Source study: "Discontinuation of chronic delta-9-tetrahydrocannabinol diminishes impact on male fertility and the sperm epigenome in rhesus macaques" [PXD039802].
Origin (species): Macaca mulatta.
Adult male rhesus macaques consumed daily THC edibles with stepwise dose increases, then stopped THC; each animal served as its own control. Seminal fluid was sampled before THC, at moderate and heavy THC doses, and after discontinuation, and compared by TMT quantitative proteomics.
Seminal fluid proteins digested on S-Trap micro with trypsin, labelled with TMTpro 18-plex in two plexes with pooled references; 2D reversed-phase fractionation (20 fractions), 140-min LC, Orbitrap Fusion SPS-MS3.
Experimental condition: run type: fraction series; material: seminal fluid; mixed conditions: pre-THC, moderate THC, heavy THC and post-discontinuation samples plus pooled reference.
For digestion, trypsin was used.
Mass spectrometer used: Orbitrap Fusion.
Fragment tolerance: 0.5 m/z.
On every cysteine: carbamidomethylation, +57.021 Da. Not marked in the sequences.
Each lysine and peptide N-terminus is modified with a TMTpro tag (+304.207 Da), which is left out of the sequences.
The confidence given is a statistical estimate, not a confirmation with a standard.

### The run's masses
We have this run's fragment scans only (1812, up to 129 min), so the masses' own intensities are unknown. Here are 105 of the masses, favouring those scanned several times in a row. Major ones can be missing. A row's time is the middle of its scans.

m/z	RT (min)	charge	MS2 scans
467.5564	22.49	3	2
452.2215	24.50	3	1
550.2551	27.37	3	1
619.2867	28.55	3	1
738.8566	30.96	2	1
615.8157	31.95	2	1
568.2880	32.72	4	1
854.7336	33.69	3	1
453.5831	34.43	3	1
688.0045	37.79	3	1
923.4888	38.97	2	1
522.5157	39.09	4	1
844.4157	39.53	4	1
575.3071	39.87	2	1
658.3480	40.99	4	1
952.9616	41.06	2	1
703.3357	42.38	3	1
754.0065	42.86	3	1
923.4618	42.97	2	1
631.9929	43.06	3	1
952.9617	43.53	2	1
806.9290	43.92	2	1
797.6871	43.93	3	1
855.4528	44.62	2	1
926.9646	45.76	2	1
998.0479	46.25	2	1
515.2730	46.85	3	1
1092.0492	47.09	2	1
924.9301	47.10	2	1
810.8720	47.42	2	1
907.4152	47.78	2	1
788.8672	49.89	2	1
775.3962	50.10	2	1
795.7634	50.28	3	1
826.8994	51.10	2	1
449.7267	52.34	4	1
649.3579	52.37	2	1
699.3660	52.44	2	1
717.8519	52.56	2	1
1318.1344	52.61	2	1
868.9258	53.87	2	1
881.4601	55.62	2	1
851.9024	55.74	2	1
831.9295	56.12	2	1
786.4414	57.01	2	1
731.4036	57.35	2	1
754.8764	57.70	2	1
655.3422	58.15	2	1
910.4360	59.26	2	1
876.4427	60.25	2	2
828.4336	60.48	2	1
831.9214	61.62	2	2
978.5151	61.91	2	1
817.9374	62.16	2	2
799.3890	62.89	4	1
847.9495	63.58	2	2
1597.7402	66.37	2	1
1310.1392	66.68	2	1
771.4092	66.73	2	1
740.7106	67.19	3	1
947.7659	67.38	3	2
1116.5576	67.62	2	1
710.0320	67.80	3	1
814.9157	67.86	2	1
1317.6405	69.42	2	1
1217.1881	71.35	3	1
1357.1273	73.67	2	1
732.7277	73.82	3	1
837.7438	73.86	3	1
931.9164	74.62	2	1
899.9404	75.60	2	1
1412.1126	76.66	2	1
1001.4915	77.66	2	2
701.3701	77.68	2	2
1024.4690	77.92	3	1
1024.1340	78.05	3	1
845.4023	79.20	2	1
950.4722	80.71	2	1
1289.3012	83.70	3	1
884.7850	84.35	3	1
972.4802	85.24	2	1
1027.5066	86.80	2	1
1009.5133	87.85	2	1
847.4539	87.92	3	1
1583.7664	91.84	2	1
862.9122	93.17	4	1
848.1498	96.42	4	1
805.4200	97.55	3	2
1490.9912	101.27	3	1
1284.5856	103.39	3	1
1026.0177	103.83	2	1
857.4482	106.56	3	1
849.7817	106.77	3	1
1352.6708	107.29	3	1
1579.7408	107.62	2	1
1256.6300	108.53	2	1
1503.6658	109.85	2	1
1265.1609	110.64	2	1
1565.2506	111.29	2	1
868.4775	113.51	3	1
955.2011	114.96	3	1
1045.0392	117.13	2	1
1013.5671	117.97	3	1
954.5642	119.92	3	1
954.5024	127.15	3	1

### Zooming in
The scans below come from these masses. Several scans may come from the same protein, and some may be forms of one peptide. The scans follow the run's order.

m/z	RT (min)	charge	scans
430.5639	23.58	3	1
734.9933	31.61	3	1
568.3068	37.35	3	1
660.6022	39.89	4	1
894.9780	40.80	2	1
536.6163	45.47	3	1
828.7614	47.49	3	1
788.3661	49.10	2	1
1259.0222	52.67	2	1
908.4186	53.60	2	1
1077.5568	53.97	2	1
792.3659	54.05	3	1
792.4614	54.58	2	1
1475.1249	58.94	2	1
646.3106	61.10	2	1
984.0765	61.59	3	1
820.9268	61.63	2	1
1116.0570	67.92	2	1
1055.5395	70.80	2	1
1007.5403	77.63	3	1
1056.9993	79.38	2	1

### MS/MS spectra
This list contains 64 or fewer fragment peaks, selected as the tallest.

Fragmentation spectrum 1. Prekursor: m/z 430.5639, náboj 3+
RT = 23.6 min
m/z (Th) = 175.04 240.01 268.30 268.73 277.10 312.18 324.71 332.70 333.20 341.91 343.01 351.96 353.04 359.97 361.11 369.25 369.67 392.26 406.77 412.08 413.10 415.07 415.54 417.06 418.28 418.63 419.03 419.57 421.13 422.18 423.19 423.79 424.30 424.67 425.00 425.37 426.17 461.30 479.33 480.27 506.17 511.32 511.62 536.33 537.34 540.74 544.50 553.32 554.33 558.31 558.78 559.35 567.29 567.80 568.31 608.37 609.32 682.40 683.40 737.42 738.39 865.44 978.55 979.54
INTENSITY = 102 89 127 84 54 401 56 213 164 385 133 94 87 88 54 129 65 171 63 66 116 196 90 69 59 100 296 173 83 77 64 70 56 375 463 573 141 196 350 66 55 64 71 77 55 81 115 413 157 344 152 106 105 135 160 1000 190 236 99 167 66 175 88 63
Peptide call: SSEEQLHR
Confidence in the match: high
Protein: Serpin family A member 5 (SERPINA5, A0A5F8AF89)
Peak labels: 175.04 y1, 277.10 y4^2, 312.18 y2, 332.70 y5-18^2, 341.91 y5^2, 369.25 b4^2, 392.26 b1, 424.67 precursor-18^3, 425.37 y3, 461.30 b2-18, 479.33 b2, 480.27 b2 13C, 536.33 y4-17, 553.32 y4, 554.33 y4 13C, 558.31 b7^2, 608.37 b3, 609.32 b3 13C, 682.40 y5, 683.40 y5 13C, 737.42 b4, 738.39 b4 13C, 865.44 b5, 978.55 b6, 979.54 b6 13C

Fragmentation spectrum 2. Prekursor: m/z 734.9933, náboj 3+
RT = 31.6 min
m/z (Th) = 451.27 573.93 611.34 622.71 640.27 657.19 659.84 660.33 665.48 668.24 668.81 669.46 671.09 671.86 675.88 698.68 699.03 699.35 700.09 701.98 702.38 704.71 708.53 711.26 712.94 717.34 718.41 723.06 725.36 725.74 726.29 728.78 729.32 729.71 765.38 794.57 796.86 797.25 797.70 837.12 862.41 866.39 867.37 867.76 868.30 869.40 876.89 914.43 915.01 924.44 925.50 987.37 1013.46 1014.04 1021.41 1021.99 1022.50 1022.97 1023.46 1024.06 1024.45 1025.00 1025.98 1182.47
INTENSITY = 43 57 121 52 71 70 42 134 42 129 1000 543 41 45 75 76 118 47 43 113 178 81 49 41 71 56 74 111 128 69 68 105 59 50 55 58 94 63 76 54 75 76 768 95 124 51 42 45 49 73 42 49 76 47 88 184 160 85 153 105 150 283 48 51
Peptide call: AECSDGPCCHNCK
Confidence in the match: high
Protein: Uncharacterized protein (LOC709999, A0A1D5R6E7)
Peak labels: 451.27 y1, 611.34 y2, 640.27 y7^2, 668.81 y8^2, 725.36 y3, 796.86 b11^2, 862.41 y4, 867.37 b5, 867.76 b12-18^2, 876.89 b12^2, 914.43 y12^2, 924.44 b6, 925.50 b6 13C, 1021.41 b7, 1022.50 y5, 1182.47 y6

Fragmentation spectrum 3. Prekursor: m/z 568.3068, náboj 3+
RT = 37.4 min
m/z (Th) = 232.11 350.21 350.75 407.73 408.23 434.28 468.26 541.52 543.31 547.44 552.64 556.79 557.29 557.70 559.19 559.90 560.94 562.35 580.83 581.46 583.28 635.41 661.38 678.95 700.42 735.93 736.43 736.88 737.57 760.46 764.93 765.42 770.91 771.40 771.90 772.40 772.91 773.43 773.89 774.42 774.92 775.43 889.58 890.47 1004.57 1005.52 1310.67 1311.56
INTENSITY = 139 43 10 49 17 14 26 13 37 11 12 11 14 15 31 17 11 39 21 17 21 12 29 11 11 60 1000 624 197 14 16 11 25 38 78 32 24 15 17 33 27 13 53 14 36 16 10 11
Peptide call: EQVVEDRPVDGR
Confidence in the match: high
Protein: Golgi membrane protein 1 (GOLM1, F7FX41)
Peak labels: 232.11 y2, 350.21 y6^2, 407.73 y7^2, 434.28 b1, 543.31 y5, 562.35 b2, 580.83 b7^2, 661.38 b3, 736.43 b10^2, 889.58 b5, 890.47 b5 13C, 1004.57 b6, 1005.52 b6 13C

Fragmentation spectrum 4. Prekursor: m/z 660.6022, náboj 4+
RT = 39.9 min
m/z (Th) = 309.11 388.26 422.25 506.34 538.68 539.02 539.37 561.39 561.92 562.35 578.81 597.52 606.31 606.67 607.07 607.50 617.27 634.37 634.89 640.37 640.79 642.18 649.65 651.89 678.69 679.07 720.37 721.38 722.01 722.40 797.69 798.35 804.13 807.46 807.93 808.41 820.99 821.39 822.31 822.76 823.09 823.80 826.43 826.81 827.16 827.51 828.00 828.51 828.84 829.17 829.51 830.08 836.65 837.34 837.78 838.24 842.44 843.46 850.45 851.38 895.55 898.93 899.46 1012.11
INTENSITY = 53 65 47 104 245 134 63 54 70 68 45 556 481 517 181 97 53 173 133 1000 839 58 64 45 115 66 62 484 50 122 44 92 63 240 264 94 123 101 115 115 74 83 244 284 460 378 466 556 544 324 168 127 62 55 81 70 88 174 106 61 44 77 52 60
Peptide call: ATEDEGSEQKIPEATNRR
Confidence in the match: high
Protein: Antithrombin-III (SERPINC1, A0N066)
Peak labels: 422.25 y7^2, 597.52 y13^3, 606.31 b3, 640.37 y14^3, 721.38 b4, 826.43 y7-17, 842.44 b10^2, 843.46 y7, 850.45 b5, 851.38 b5 13C, 895.55 y13^2, 898.93 b11^2, 1012.11 b13^2

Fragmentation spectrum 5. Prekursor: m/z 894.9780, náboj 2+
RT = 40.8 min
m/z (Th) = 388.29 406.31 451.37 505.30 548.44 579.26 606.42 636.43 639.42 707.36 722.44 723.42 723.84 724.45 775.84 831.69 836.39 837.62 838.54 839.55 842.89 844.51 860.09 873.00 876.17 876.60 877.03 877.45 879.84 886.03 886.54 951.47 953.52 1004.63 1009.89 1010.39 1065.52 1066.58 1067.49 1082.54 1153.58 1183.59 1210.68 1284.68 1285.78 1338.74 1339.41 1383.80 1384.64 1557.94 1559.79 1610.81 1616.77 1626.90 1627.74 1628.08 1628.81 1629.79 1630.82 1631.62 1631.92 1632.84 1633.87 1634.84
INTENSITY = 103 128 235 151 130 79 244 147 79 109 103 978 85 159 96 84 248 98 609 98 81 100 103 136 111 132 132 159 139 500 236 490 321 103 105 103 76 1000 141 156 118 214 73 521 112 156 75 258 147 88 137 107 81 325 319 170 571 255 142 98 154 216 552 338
Peptide call: TVTTEDDSGQK
Confidence in the match: high
Protein: Monocarboxylate transporter 2 (SLC16A7, F7HT13)
Peak labels: 406.31 b1, 451.37 y1, 505.30 b2, 579.26 y2, 606.42 b3, 636.43 y3, 707.36 b4, 723.42 y4, 836.39 b5, 838.54 y5, 839.55 y5 13C, 886.03 precursor-18^2, 951.47 b6, 953.52 y6, 1065.52 y7-17, 1066.58 b7, 1067.49 b7 13C, 1082.54 y7, 1153.58 b8, 1183.59 y8, 1210.68 b9, 1284.68 y9, 1285.78 y9 13C, 1338.74 b10, 1383.80 y10, 1384.64 y10 13C

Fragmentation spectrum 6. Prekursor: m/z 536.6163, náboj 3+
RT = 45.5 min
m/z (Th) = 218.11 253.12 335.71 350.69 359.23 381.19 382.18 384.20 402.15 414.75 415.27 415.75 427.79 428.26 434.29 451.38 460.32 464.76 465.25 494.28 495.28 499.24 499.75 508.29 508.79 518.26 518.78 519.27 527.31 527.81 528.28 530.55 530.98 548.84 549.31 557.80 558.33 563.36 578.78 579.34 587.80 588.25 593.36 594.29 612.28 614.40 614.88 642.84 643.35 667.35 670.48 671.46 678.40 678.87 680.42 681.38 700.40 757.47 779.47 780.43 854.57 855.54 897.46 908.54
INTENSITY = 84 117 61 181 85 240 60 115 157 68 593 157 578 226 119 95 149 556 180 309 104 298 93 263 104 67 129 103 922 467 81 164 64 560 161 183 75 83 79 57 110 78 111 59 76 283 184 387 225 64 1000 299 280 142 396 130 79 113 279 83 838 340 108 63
Peptide call: EEHEVSVLGAPH
Confidence in the match: high
Protein: Interferon induced transmembrane protein 3 (LOC697687, A0A5F7ZFV2)
Peak labels: 253.12 y2, 350.69 b3^2, 381.19 y4, 382.18 y4 13C, 415.27 b4^2, 434.29 b1, 464.76 b5^2, 494.28 y5, 495.28 y5 13C, 508.29 b6^2, 530.98 precursor-18^3, 548.84 b7-18^2, 557.80 b7^2, 563.36 b2, 578.78 y11-18^2, 587.80 y11^2, 593.36 y6, 614.40 b8^2, 642.84 b9^2, 678.40 b10^2, 680.42 y7, 681.38 y7 13C, 700.40 b3, 779.47 y8, 780.43 y8 13C, 908.54 y9

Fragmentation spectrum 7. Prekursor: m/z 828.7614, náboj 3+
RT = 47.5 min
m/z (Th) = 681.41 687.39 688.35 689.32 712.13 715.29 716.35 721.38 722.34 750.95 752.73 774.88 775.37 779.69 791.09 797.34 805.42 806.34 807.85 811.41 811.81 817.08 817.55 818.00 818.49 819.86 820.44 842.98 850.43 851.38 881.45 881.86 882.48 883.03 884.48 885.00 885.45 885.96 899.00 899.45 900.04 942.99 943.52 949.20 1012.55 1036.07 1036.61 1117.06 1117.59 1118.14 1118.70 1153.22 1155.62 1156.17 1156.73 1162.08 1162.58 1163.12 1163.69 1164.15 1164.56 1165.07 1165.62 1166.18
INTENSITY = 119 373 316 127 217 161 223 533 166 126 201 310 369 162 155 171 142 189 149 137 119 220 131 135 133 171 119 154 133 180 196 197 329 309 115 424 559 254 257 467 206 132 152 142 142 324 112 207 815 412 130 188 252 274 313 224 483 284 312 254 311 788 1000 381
Relative to scan 4, the neutral mass is about 155.12 Da lighter. The peaks in common include that scan's b4, b5 and b13^2.
Peptide call: ATEDEGSEQ[+0.9840]KIPEATNR
Confidence in the match: medium
Protein: Antithrombin-III (SERPINC1, A0N066), if the peptide is right
Peak labels: 681.41 y9^2, 687.39 y6, 721.38 b4, 722.34 b4 13C, 842.98 b10^2, 850.43 b5, 882.48 y13^2, 899.45 b11^2, 1012.55 b13^2, 1155.62 b16^2

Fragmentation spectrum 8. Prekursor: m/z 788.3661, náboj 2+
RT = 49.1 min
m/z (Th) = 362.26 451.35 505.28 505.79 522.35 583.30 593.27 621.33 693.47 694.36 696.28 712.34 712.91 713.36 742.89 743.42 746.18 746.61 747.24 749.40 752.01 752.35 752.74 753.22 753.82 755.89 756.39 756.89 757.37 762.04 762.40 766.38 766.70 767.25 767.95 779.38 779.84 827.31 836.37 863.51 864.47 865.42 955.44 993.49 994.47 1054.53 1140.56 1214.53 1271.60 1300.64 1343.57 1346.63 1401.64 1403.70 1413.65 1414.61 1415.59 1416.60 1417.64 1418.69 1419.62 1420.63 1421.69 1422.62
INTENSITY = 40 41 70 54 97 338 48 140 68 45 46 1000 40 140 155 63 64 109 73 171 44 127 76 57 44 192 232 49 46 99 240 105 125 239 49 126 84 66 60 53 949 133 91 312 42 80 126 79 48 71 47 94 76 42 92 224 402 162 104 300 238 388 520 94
Peptide call: GCVQDEFCTR
Confidence in the match: high
Protein: LY6/PLAUR domain containing 3 (LYPD3, A0A5F8AD82)
Peak labels: 362.26 b1, 505.28 b2-17, 522.35 b2, 583.30 y4, 593.27 a3, 621.33 b3, 712.34 y5, 749.40 b4, 779.38 precursor-18^2, 827.31 y6, 836.37 a5, 864.47 b5, 865.42 b5 13C, 955.44 y7, 993.49 b6, 994.47 b6 13C, 1054.53 y8, 1140.56 b7, 1214.53 y9, 1300.64 b8, 1401.64 b9

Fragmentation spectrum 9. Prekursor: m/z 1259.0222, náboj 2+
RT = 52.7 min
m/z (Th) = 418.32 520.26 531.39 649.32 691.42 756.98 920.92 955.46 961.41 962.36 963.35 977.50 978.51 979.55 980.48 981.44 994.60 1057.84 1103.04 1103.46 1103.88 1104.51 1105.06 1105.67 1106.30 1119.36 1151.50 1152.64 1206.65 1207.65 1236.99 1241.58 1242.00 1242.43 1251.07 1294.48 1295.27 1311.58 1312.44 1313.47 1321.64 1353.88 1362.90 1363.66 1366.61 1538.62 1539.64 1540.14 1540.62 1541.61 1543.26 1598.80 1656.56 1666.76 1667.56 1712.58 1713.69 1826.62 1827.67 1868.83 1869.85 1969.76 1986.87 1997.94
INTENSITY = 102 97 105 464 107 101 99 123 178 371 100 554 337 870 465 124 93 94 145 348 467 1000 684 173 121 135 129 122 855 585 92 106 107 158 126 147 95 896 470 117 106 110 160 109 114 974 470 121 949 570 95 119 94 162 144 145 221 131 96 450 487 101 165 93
Peptide call: LLCNGDNDCGDQSDEANCR
Confidence in the match: high
Protein: Complement component C8 beta chain (EGK_00817, G7MH97)
Peak labels: 418.32 b1, 520.26 y4, 531.39 b2, 649.32 y5, 691.42 b3, 961.41 y8-18, 977.50 b6, 978.51 b6 13C, 979.55 y8, 980.48 y8 13C, 1151.50 y10, 1206.65 b8, 1207.65 b8 13C, 1294.48 y11-17, 1311.58 y11, 1312.44 y11 13C, 1366.61 b9, 1538.62 b11, 1539.64 b11 13C, 1540.62 y13, 1541.61 y13 13C, 1666.76 b12, 1712.58 y15, 1826.62 y16, 1827.67 y16 13C, 1868.83 b14, 1869.85 b14 13C, 1986.87 y17, 1997.94 b15

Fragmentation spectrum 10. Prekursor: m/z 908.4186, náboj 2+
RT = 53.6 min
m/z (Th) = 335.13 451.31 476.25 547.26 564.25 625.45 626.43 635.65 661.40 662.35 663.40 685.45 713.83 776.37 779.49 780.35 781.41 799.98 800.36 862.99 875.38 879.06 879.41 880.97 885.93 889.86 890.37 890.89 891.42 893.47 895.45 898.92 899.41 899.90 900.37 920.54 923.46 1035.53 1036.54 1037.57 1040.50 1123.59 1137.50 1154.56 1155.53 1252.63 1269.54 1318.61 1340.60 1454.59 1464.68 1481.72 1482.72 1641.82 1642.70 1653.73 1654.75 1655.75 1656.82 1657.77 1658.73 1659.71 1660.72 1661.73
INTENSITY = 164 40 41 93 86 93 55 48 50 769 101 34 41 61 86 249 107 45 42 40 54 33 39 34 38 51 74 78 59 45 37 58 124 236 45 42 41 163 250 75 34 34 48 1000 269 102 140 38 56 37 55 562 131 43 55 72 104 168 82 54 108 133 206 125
Peptide call: GNAN[+0.9840]NFLSENDCR
Confidence in the match: fairly high
Protein: Putative protease inhibitor WAP8 (EGK_02358, F7HTE2)
Peak labels: 335.13 y2, 476.25 b2, 547.26 b3, 564.25 y4, 662.35 b4, 663.40 b4 13C, 776.37 b5, 780.35 y6, 781.41 y6 13C, 875.38 y7-18, 893.47 y7, 895.45 a6, 899.41 precursor-18^2, 923.46 b6, 1036.54 b7, 1037.57 b7 13C, 1040.50 y8, 1123.59 b8, 1137.50 y9-17, 1154.56 y9, 1155.53 y9 13C, 1252.63 b9, 1269.54 y10, 1340.60 y11, 1454.59 y12, 1464.68 b11-17, 1481.72 b11, 1482.72 b11 13C, 1641.82 b12, 1642.70 b12 13C

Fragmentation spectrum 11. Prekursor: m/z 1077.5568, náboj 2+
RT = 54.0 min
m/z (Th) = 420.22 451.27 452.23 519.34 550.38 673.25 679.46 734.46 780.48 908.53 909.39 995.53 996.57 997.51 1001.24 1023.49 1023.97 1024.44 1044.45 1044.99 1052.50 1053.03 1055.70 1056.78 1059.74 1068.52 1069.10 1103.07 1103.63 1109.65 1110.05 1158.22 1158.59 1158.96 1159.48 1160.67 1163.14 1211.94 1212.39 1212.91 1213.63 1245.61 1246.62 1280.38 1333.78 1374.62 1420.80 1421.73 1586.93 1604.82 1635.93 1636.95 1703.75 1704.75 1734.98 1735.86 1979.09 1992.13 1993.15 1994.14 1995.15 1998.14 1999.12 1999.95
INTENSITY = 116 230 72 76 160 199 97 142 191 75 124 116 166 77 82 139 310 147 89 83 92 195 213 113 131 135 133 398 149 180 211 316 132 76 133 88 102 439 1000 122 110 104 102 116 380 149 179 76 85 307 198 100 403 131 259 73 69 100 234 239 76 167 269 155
Peptide call: DVSQSSSYSQTEVK at M+1
Confidence in the match: fairly high
Protein: Semenogelin II (A0A5F8AN13)
Peak labels: 420.22 b1, 451.27 y1, 452.23 y1 13C, 519.34 b2, 550.38 y2, 679.46 y3, 734.46 b4, 780.48 y4, 908.53 y5, 995.53 y6, 1158.59 y7, 1245.61 y8, 1246.62 y8 13C

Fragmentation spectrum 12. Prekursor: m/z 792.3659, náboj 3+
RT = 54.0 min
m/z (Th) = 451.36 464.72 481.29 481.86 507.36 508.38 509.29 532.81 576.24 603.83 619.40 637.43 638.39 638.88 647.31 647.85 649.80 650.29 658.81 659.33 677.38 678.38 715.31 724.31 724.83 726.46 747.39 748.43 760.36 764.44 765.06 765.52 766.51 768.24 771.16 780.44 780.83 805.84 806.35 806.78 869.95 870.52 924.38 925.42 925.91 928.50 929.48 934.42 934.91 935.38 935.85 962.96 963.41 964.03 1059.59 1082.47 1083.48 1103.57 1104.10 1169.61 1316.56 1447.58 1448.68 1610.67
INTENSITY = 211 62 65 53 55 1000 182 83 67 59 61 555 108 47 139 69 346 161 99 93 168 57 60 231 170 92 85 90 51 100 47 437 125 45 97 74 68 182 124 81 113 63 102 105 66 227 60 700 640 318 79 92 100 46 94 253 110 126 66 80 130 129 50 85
Peptide call: ADGESCSASM[+15.9949]MYQEGK
Confidence in the match: high
Protein: Antithrombin-III (SERPINC1, A0N066)
Peak labels: 451.36 y1, 464.72 y5^2, 508.38 y2, 509.29 y2 13C, 532.81 b8-18^2, 576.24 b9-18^2, 603.83 y7^2, 619.40 y3-18, 637.43 y3, 638.39 y3 13C, 647.31 y8^2, 649.80 b10-18^2, 658.81 b10^2, 677.38 b4, 678.38 b4 13C, 715.31 b11-18^2, 724.31 b11^2, 726.46 y10^2, 747.39 y4-18 or b5-17, 748.43 y4-17, 764.44 b5, 765.52 y4, 766.51 y4 13C, 805.84 b12^2, 869.95 b13^2, 924.38 b6, 925.42 b14-18^2, 928.50 y5, 929.48 y5 13C, 934.42 b14^2, 962.96 b15^2, 1059.59 y6, 1082.47 b8, 1083.48 b8 13C, 1169.61 b9, 1316.56 b10, 1447.58 b11, 1448.68 b11 13C, 1610.67 b12

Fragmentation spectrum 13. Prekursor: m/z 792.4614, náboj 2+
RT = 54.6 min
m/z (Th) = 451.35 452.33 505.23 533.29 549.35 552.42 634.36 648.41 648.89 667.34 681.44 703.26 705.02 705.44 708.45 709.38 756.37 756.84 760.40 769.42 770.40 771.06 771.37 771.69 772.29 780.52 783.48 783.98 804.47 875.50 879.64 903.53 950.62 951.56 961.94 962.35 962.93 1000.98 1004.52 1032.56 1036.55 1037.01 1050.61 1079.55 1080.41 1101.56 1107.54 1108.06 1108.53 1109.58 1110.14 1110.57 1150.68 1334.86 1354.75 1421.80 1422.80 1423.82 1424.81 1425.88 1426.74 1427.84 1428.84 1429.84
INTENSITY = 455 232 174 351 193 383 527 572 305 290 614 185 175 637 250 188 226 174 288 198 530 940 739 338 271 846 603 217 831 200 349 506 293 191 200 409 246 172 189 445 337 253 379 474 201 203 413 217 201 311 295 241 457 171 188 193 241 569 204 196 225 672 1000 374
Peptide call: EAEAVVETK
Confidence in the match: high
Protein: Peptidyl-glycine alpha-amidating monooxygenase isoform a preproprotein (PAM, I0FS58)
Peak labels: 451.35 y1, 505.23 b2, 552.42 y2, 634.36 b3, 681.44 y3, 705.44 b4, 780.52 y4, 783.48 precursor-18^2, 804.47 b5, 875.50 a6, 879.64 y5, 903.53 b6, 950.62 y6, 951.56 y6 13C, 1032.56 b7, 1079.55 y7, 1080.41 y7 13C, 1150.68 y8

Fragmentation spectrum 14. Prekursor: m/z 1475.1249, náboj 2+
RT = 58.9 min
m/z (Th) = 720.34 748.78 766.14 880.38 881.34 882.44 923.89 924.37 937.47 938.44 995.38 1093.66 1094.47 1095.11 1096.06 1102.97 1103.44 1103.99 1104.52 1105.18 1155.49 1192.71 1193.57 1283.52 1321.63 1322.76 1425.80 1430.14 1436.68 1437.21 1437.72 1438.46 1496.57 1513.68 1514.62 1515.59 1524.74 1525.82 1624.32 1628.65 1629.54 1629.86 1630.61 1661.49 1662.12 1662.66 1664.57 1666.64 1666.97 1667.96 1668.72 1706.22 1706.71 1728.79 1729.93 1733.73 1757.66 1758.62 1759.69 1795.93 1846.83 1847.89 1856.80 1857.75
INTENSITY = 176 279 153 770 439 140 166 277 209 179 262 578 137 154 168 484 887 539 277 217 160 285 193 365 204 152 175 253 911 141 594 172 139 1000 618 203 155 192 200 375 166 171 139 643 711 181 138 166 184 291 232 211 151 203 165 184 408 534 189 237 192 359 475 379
Peptide call: DSVCGNGVVEDTEQCDCGSLCQR
Confidence in the match: high
Protein: Uncharacterized protein (LOC709999, A0A1D5R6E7)
Peak labels: 720.34 y6, 880.38 y7, 881.34 y7 13C, 937.47 b6, 995.38 y8, 1093.66 b8, 1094.47 b8 13C, 1155.49 y9, 1192.71 b9, 1193.57 b9 13C, 1283.52 y10, 1321.63 b10, 1322.76 b10 13C, 1436.68 b11, 1496.57 y12-17, 1513.68 y12, 1514.62 y12 13C, 1628.65 y13, 1629.54 y13 13C, 1666.64 b13, 1757.66 y14, 1758.62 y14 13C, 1856.80 y15, 1857.75 y15 13C

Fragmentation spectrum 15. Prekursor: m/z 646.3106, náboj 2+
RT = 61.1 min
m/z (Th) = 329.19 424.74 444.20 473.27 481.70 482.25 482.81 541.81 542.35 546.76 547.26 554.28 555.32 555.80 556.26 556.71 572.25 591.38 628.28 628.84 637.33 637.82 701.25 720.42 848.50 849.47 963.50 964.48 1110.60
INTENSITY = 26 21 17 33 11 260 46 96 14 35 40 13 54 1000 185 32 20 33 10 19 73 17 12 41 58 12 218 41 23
Peptide call: GTQEQDFY
Confidence in the match: high
Protein: Serpin family A member 5 (SERPINA5, A0A5F8AF89)
Peak labels: 329.19 y2, 444.20 y3, 554.28 y4-18, 555.32 y4-17, 591.38 b3, 637.33 precursor-18^2, 720.42 b4, 848.50 b5, 849.47 b5 13C, 963.50 b6, 964.48 b6 13C, 1110.60 b7

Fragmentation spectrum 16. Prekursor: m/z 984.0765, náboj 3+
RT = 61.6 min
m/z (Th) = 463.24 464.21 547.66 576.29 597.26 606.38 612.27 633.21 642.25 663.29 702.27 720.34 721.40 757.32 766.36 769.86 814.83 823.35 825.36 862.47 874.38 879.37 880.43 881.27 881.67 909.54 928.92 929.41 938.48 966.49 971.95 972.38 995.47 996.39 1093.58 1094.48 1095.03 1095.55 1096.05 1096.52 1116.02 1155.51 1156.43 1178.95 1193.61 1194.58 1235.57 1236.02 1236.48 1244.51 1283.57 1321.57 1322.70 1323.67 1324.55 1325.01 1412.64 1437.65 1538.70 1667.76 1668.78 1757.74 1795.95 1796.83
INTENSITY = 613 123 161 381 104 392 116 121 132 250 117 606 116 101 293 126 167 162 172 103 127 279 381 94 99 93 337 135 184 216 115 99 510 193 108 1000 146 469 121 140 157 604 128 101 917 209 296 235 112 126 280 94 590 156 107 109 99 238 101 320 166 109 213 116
Relative to scan 14, this peptide measures about 0.97 Da heavier. The peaks in common include that scan's y6, y7, y9, y10 and y14.
Peptide call: DSVCGN[+0.9840]GVVEDTEQCDCGSLCQR
Confidence in the match: high
Protein: Uncharacterized protein (LOC709999, A0A1D5R6E7)
Peak labels: 463.24 y3, 464.21 y3 13C, 576.29 y4, 606.38 b3, 642.25 y10^2, 663.29 y5, 702.27 y6-18, 720.34 y6, 721.40 y6 13C, 757.32 y12^2, 766.36 b4, 769.86 b12^2, 814.83 y13^2, 823.35 b5, 825.36 b13-18^2, 862.47 y7-18, 879.37 y14^2, 880.43 y7, 881.27 y7 13C, 928.92 y15^2, 938.48 b6, 995.47 y8 or b7, 1094.48 b8, 1116.02 b17^2, 1155.51 y9, 1156.43 y9 13C, 1178.95 b19-18^2, 1193.61 b9, 1194.58 b9 13C, 1235.57 b20-18^2, 1244.51 b20^2, 1283.57 y10, 1322.70 b10, 1323.67 b10 13C, 1412.64 y11, 1437.65 b11, 1538.70 b12, 1667.76 b13, 1668.78 b13 13C, 1757.74 y14, 1795.95 b14, 1796.83 b14 13C

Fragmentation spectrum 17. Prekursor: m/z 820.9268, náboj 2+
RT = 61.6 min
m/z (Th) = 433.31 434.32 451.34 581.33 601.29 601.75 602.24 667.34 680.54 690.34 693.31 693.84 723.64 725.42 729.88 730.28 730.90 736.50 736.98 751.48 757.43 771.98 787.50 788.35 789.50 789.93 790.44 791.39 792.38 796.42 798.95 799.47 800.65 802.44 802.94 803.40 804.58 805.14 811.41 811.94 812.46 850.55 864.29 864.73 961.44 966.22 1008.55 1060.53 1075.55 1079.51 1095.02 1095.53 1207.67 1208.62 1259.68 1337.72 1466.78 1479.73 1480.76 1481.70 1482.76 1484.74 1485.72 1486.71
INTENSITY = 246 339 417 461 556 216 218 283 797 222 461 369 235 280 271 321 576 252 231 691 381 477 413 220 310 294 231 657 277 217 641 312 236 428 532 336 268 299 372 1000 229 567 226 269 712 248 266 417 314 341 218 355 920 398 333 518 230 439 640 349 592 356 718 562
Peptide call: EFVAVTGAEEER
Confidence in the match: high
Protein: NSFL1 cofactor p47 (NSFL1C, F6XMH7)
Peak labels: 433.31 y3, 434.32 b1, 581.33 b2, 680.54 b3, 690.34 y6, 751.48 b4, 791.39 y7, 792.38 y7 13C, 811.94 precursor-18^2, 850.55 b5, 961.44 y9, 1008.55 b7, 1060.53 y10, 1079.51 b8, 1207.67 y11, 1337.72 b10, 1466.78 b11

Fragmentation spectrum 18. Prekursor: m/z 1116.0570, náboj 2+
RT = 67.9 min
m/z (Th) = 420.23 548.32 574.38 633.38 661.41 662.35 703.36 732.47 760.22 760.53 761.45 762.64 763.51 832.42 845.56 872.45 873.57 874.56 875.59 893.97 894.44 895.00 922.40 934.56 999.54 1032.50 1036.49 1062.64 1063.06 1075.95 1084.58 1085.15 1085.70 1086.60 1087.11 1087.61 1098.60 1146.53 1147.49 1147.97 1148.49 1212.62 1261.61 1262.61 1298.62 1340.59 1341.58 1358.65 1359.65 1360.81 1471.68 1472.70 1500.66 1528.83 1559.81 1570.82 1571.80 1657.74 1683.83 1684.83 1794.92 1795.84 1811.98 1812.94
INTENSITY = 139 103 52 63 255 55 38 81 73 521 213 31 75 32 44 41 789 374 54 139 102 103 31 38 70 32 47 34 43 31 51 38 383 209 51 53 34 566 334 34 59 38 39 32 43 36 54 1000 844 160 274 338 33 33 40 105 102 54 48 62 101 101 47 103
Peptide call: DQLVIPDGQEEEQEAAR
Confidence in the match: high
Protein: Golgi membrane protein 1 (GOLM1, F7FX41)
Peak labels: 420.23 b1, 548.32 b2, 574.38 y5, 633.38 a3, 661.41 b3, 662.35 b3 13C, 703.36 y6, 732.47 a4, 760.53 b4, 761.45 b4 13C, 832.42 y7, 845.56 a5, 873.57 b5, 874.56 b5 13C, 1085.70 b7, 1086.60 b7 13C, 1146.53 y10, 1147.49 y10 13C, 1261.61 y11, 1262.61 y11 13C, 1340.59 y12-18, 1341.58 y12-17, 1358.65 y12, 1359.65 y12 13C, 1471.68 y13, 1528.83 b11, 1570.82 y14, 1571.80 y14 13C, 1657.74 b12, 1683.83 y15, 1684.83 y15 13C, 1794.92 y16-17, 1795.84 y16-17 13C, 1811.98 y16

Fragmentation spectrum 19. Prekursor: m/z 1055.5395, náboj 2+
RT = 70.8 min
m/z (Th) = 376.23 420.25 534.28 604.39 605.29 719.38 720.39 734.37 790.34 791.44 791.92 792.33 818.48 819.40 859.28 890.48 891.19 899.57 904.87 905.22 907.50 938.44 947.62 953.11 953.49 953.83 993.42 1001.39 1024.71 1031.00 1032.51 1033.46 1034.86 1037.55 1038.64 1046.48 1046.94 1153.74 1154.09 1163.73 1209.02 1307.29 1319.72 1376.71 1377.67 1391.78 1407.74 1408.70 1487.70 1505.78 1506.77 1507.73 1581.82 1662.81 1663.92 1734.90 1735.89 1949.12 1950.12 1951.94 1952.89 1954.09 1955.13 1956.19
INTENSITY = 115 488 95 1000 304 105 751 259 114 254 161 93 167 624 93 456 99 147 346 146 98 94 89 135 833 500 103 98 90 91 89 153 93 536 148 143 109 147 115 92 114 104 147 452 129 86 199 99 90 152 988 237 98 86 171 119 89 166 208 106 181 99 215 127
Peptide call: AAGTEGPFQEVDGVATTR
Confidence in the match: high
Protein: Receptor-type tyrosine-protein phosphatase F (PTPRF, A0A5F7ZLB0)
Peak labels: 376.23 b1, 604.39 y6, 605.29 y6 13C, 719.38 y7, 734.37 b5, 791.44 b6, 818.48 y8, 947.62 y9, 1046.48 precursor-18^2, 1163.73 b9, 1319.72 y12, 1376.71 y13, 1377.67 y13 13C, 1391.78 b11, 1505.78 y14, 1506.77 b12, 1507.73 b12 13C, 1662.81 b14, 1663.92 y16, 1734.90 y17, 1735.89 y17 13C

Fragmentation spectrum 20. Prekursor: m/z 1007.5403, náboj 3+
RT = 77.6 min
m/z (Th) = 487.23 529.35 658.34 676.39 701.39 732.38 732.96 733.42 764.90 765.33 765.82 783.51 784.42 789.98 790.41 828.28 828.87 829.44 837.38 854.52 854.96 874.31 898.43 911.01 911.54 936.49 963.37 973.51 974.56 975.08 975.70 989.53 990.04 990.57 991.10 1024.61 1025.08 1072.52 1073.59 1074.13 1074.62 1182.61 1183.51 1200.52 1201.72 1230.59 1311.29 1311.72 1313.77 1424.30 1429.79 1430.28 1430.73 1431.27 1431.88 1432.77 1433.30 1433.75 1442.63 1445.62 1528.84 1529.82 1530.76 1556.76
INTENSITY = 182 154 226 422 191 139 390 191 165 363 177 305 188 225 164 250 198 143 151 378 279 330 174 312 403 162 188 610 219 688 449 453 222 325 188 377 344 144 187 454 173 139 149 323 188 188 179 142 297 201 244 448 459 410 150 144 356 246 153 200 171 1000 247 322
Peptide call: QVEKEEINEIQVVSEEEPQR
Confidence in the match: high
Protein: Golgi membrane protein 1 (GOLM1, F7FX41)
Peak labels: 487.23 y8^2, 529.35 y4, 658.34 y5, 676.39 b6^2, 732.96 b7^2, 789.98 b8^2, 854.52 b9^2, 874.31 y7, 911.01 b10^2, 973.51 y8, 974.56 y8 13C, 975.08 b11^2, 1024.61 b12^2, 1072.52 y9, 1074.13 b13^2, 1182.61 b15^2 or y10-18, 1200.52 y10, 1201.72 y10 13C, 1311.29 b17^2, 1313.77 y11, 1442.63 y12, 1556.76 y13

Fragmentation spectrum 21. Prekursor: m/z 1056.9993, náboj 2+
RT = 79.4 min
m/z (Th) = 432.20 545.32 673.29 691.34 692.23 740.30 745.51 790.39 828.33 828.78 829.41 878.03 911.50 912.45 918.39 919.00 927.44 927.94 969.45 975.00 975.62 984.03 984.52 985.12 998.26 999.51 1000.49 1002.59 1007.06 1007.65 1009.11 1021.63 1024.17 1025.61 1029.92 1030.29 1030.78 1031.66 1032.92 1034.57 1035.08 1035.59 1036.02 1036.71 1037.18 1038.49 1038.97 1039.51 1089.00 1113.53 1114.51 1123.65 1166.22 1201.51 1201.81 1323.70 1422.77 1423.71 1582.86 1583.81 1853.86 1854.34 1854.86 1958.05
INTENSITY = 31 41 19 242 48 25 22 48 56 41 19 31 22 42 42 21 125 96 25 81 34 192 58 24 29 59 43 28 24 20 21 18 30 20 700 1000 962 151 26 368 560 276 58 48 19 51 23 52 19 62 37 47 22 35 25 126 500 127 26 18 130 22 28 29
Peptide call: STCSGDSGGPLVCDGVLQ
Confidence in the match: fairly high
Protein: Prostate-specific antigen (KLK3, P33619)
Peak labels: 673.29 y6-18, 691.34 y6, 692.23 y6 13C, 740.30 b4, 790.39 y7, 912.45 b6, 999.51 b7, 1038.49 b8-18, 1113.53 b9, 1114.51 b9 13C, 1201.51 y12, 1323.70 b11, 1422.77 b12, 1423.71 b12 13C, 1582.86 b13, 1583.81 b13 13C, 1853.86 b16

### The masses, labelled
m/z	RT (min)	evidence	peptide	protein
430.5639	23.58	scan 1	SSEEQLHR	SERPINA5
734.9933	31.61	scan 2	AECSDGPCCHNCK	Uncharacterized protein (A0A1D5R6E7)
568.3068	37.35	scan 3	EQVVEDRPVDGR	GOLM1
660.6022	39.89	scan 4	ATEDEGSEQKIPEATNRR	SERPINC1
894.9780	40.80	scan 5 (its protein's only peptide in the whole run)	TVTTEDDSGQK	SLC16A7 (rests on one peptide)
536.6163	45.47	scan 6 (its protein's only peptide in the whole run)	EEHEVSVLGAPH	Interferon induced transmembrane protein 3 (A0A5F7ZFV2) (rests on one peptide)
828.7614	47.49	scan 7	ATEDEGSEQ[+0.9840]KIPEATNR (uncertain)	SERPINC1, if the peptide is right
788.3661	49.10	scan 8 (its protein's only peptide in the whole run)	GCVQDEFCTR	LYPD3 (rests on one peptide)
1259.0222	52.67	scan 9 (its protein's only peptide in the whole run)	LLCNGDNDCGDQSDEANCR	Complement component C8 beta chain (G7MH97) (rests on one peptide)
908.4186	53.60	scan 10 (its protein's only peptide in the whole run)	GNAN[+0.9840]NFLSENDCR	Putative protease inhibitor WAP8 (F7HTE2) (rests on one peptide)
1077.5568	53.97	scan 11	DVSQSSSYSQTEVK at M+1	Semenogelin II (A0A5F8AN13)
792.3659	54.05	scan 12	ADGESCSASM[+15.9949]MYQEGK	SERPINC1
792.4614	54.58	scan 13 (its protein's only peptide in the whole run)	EAEAVVETK	PAM (rests on one peptide)
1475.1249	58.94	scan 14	DSVCGNGVVEDTEQCDCGSLCQR	Uncharacterized protein (A0A1D5R6E7)
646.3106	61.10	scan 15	GTQEQDFY	SERPINA5
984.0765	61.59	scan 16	DSVCGN[+0.9840]GVVEDTEQCDCGSLCQR	Uncharacterized protein (A0A1D5R6E7)
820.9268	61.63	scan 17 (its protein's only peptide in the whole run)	EFVAVTGAEEER	NSFL1C (rests on one peptide)
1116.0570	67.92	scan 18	DQLVIPDGQEEEQEAAR	GOLM1
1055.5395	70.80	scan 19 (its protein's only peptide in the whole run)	AAGTEGPFQEVDGVATTR	PTPRF (rests on one peptide)
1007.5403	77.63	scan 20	QVEKEEINEIQVVSEEEPQR	GOLM1
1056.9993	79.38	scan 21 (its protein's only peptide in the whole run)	STCSGDSGGPLVCDGVLQ	KLK3 (rests on one peptide)

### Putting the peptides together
- Scans 1 and 15: 2 peptides of Serpin family A member 5 (SERPINA5, A0A5F8AF89). These scans cover residues 205-212 and 320-327 of its 1039 residues.
- Scans 2, 14 and 16: 2 peptides of Uncharacterized protein (LOC709999, A0A1D5R6E7). These scans cover residues 444-466 and 480-492 of its 831 residues.
- Scans 3, 18 and 20: 3 peptides of Golgi membrane protein 1 (GOLM1, F7FX41). These scans cover residues 249-268, 280-291 and 324-340 of its 404 residues.
- Scans 4 and 12: 2 peptides of Antithrombin-III (SERPINC1, A0N066). These scans cover residues 62-79 and 274-289 of its 464 residues. Scan 7 may belong here too.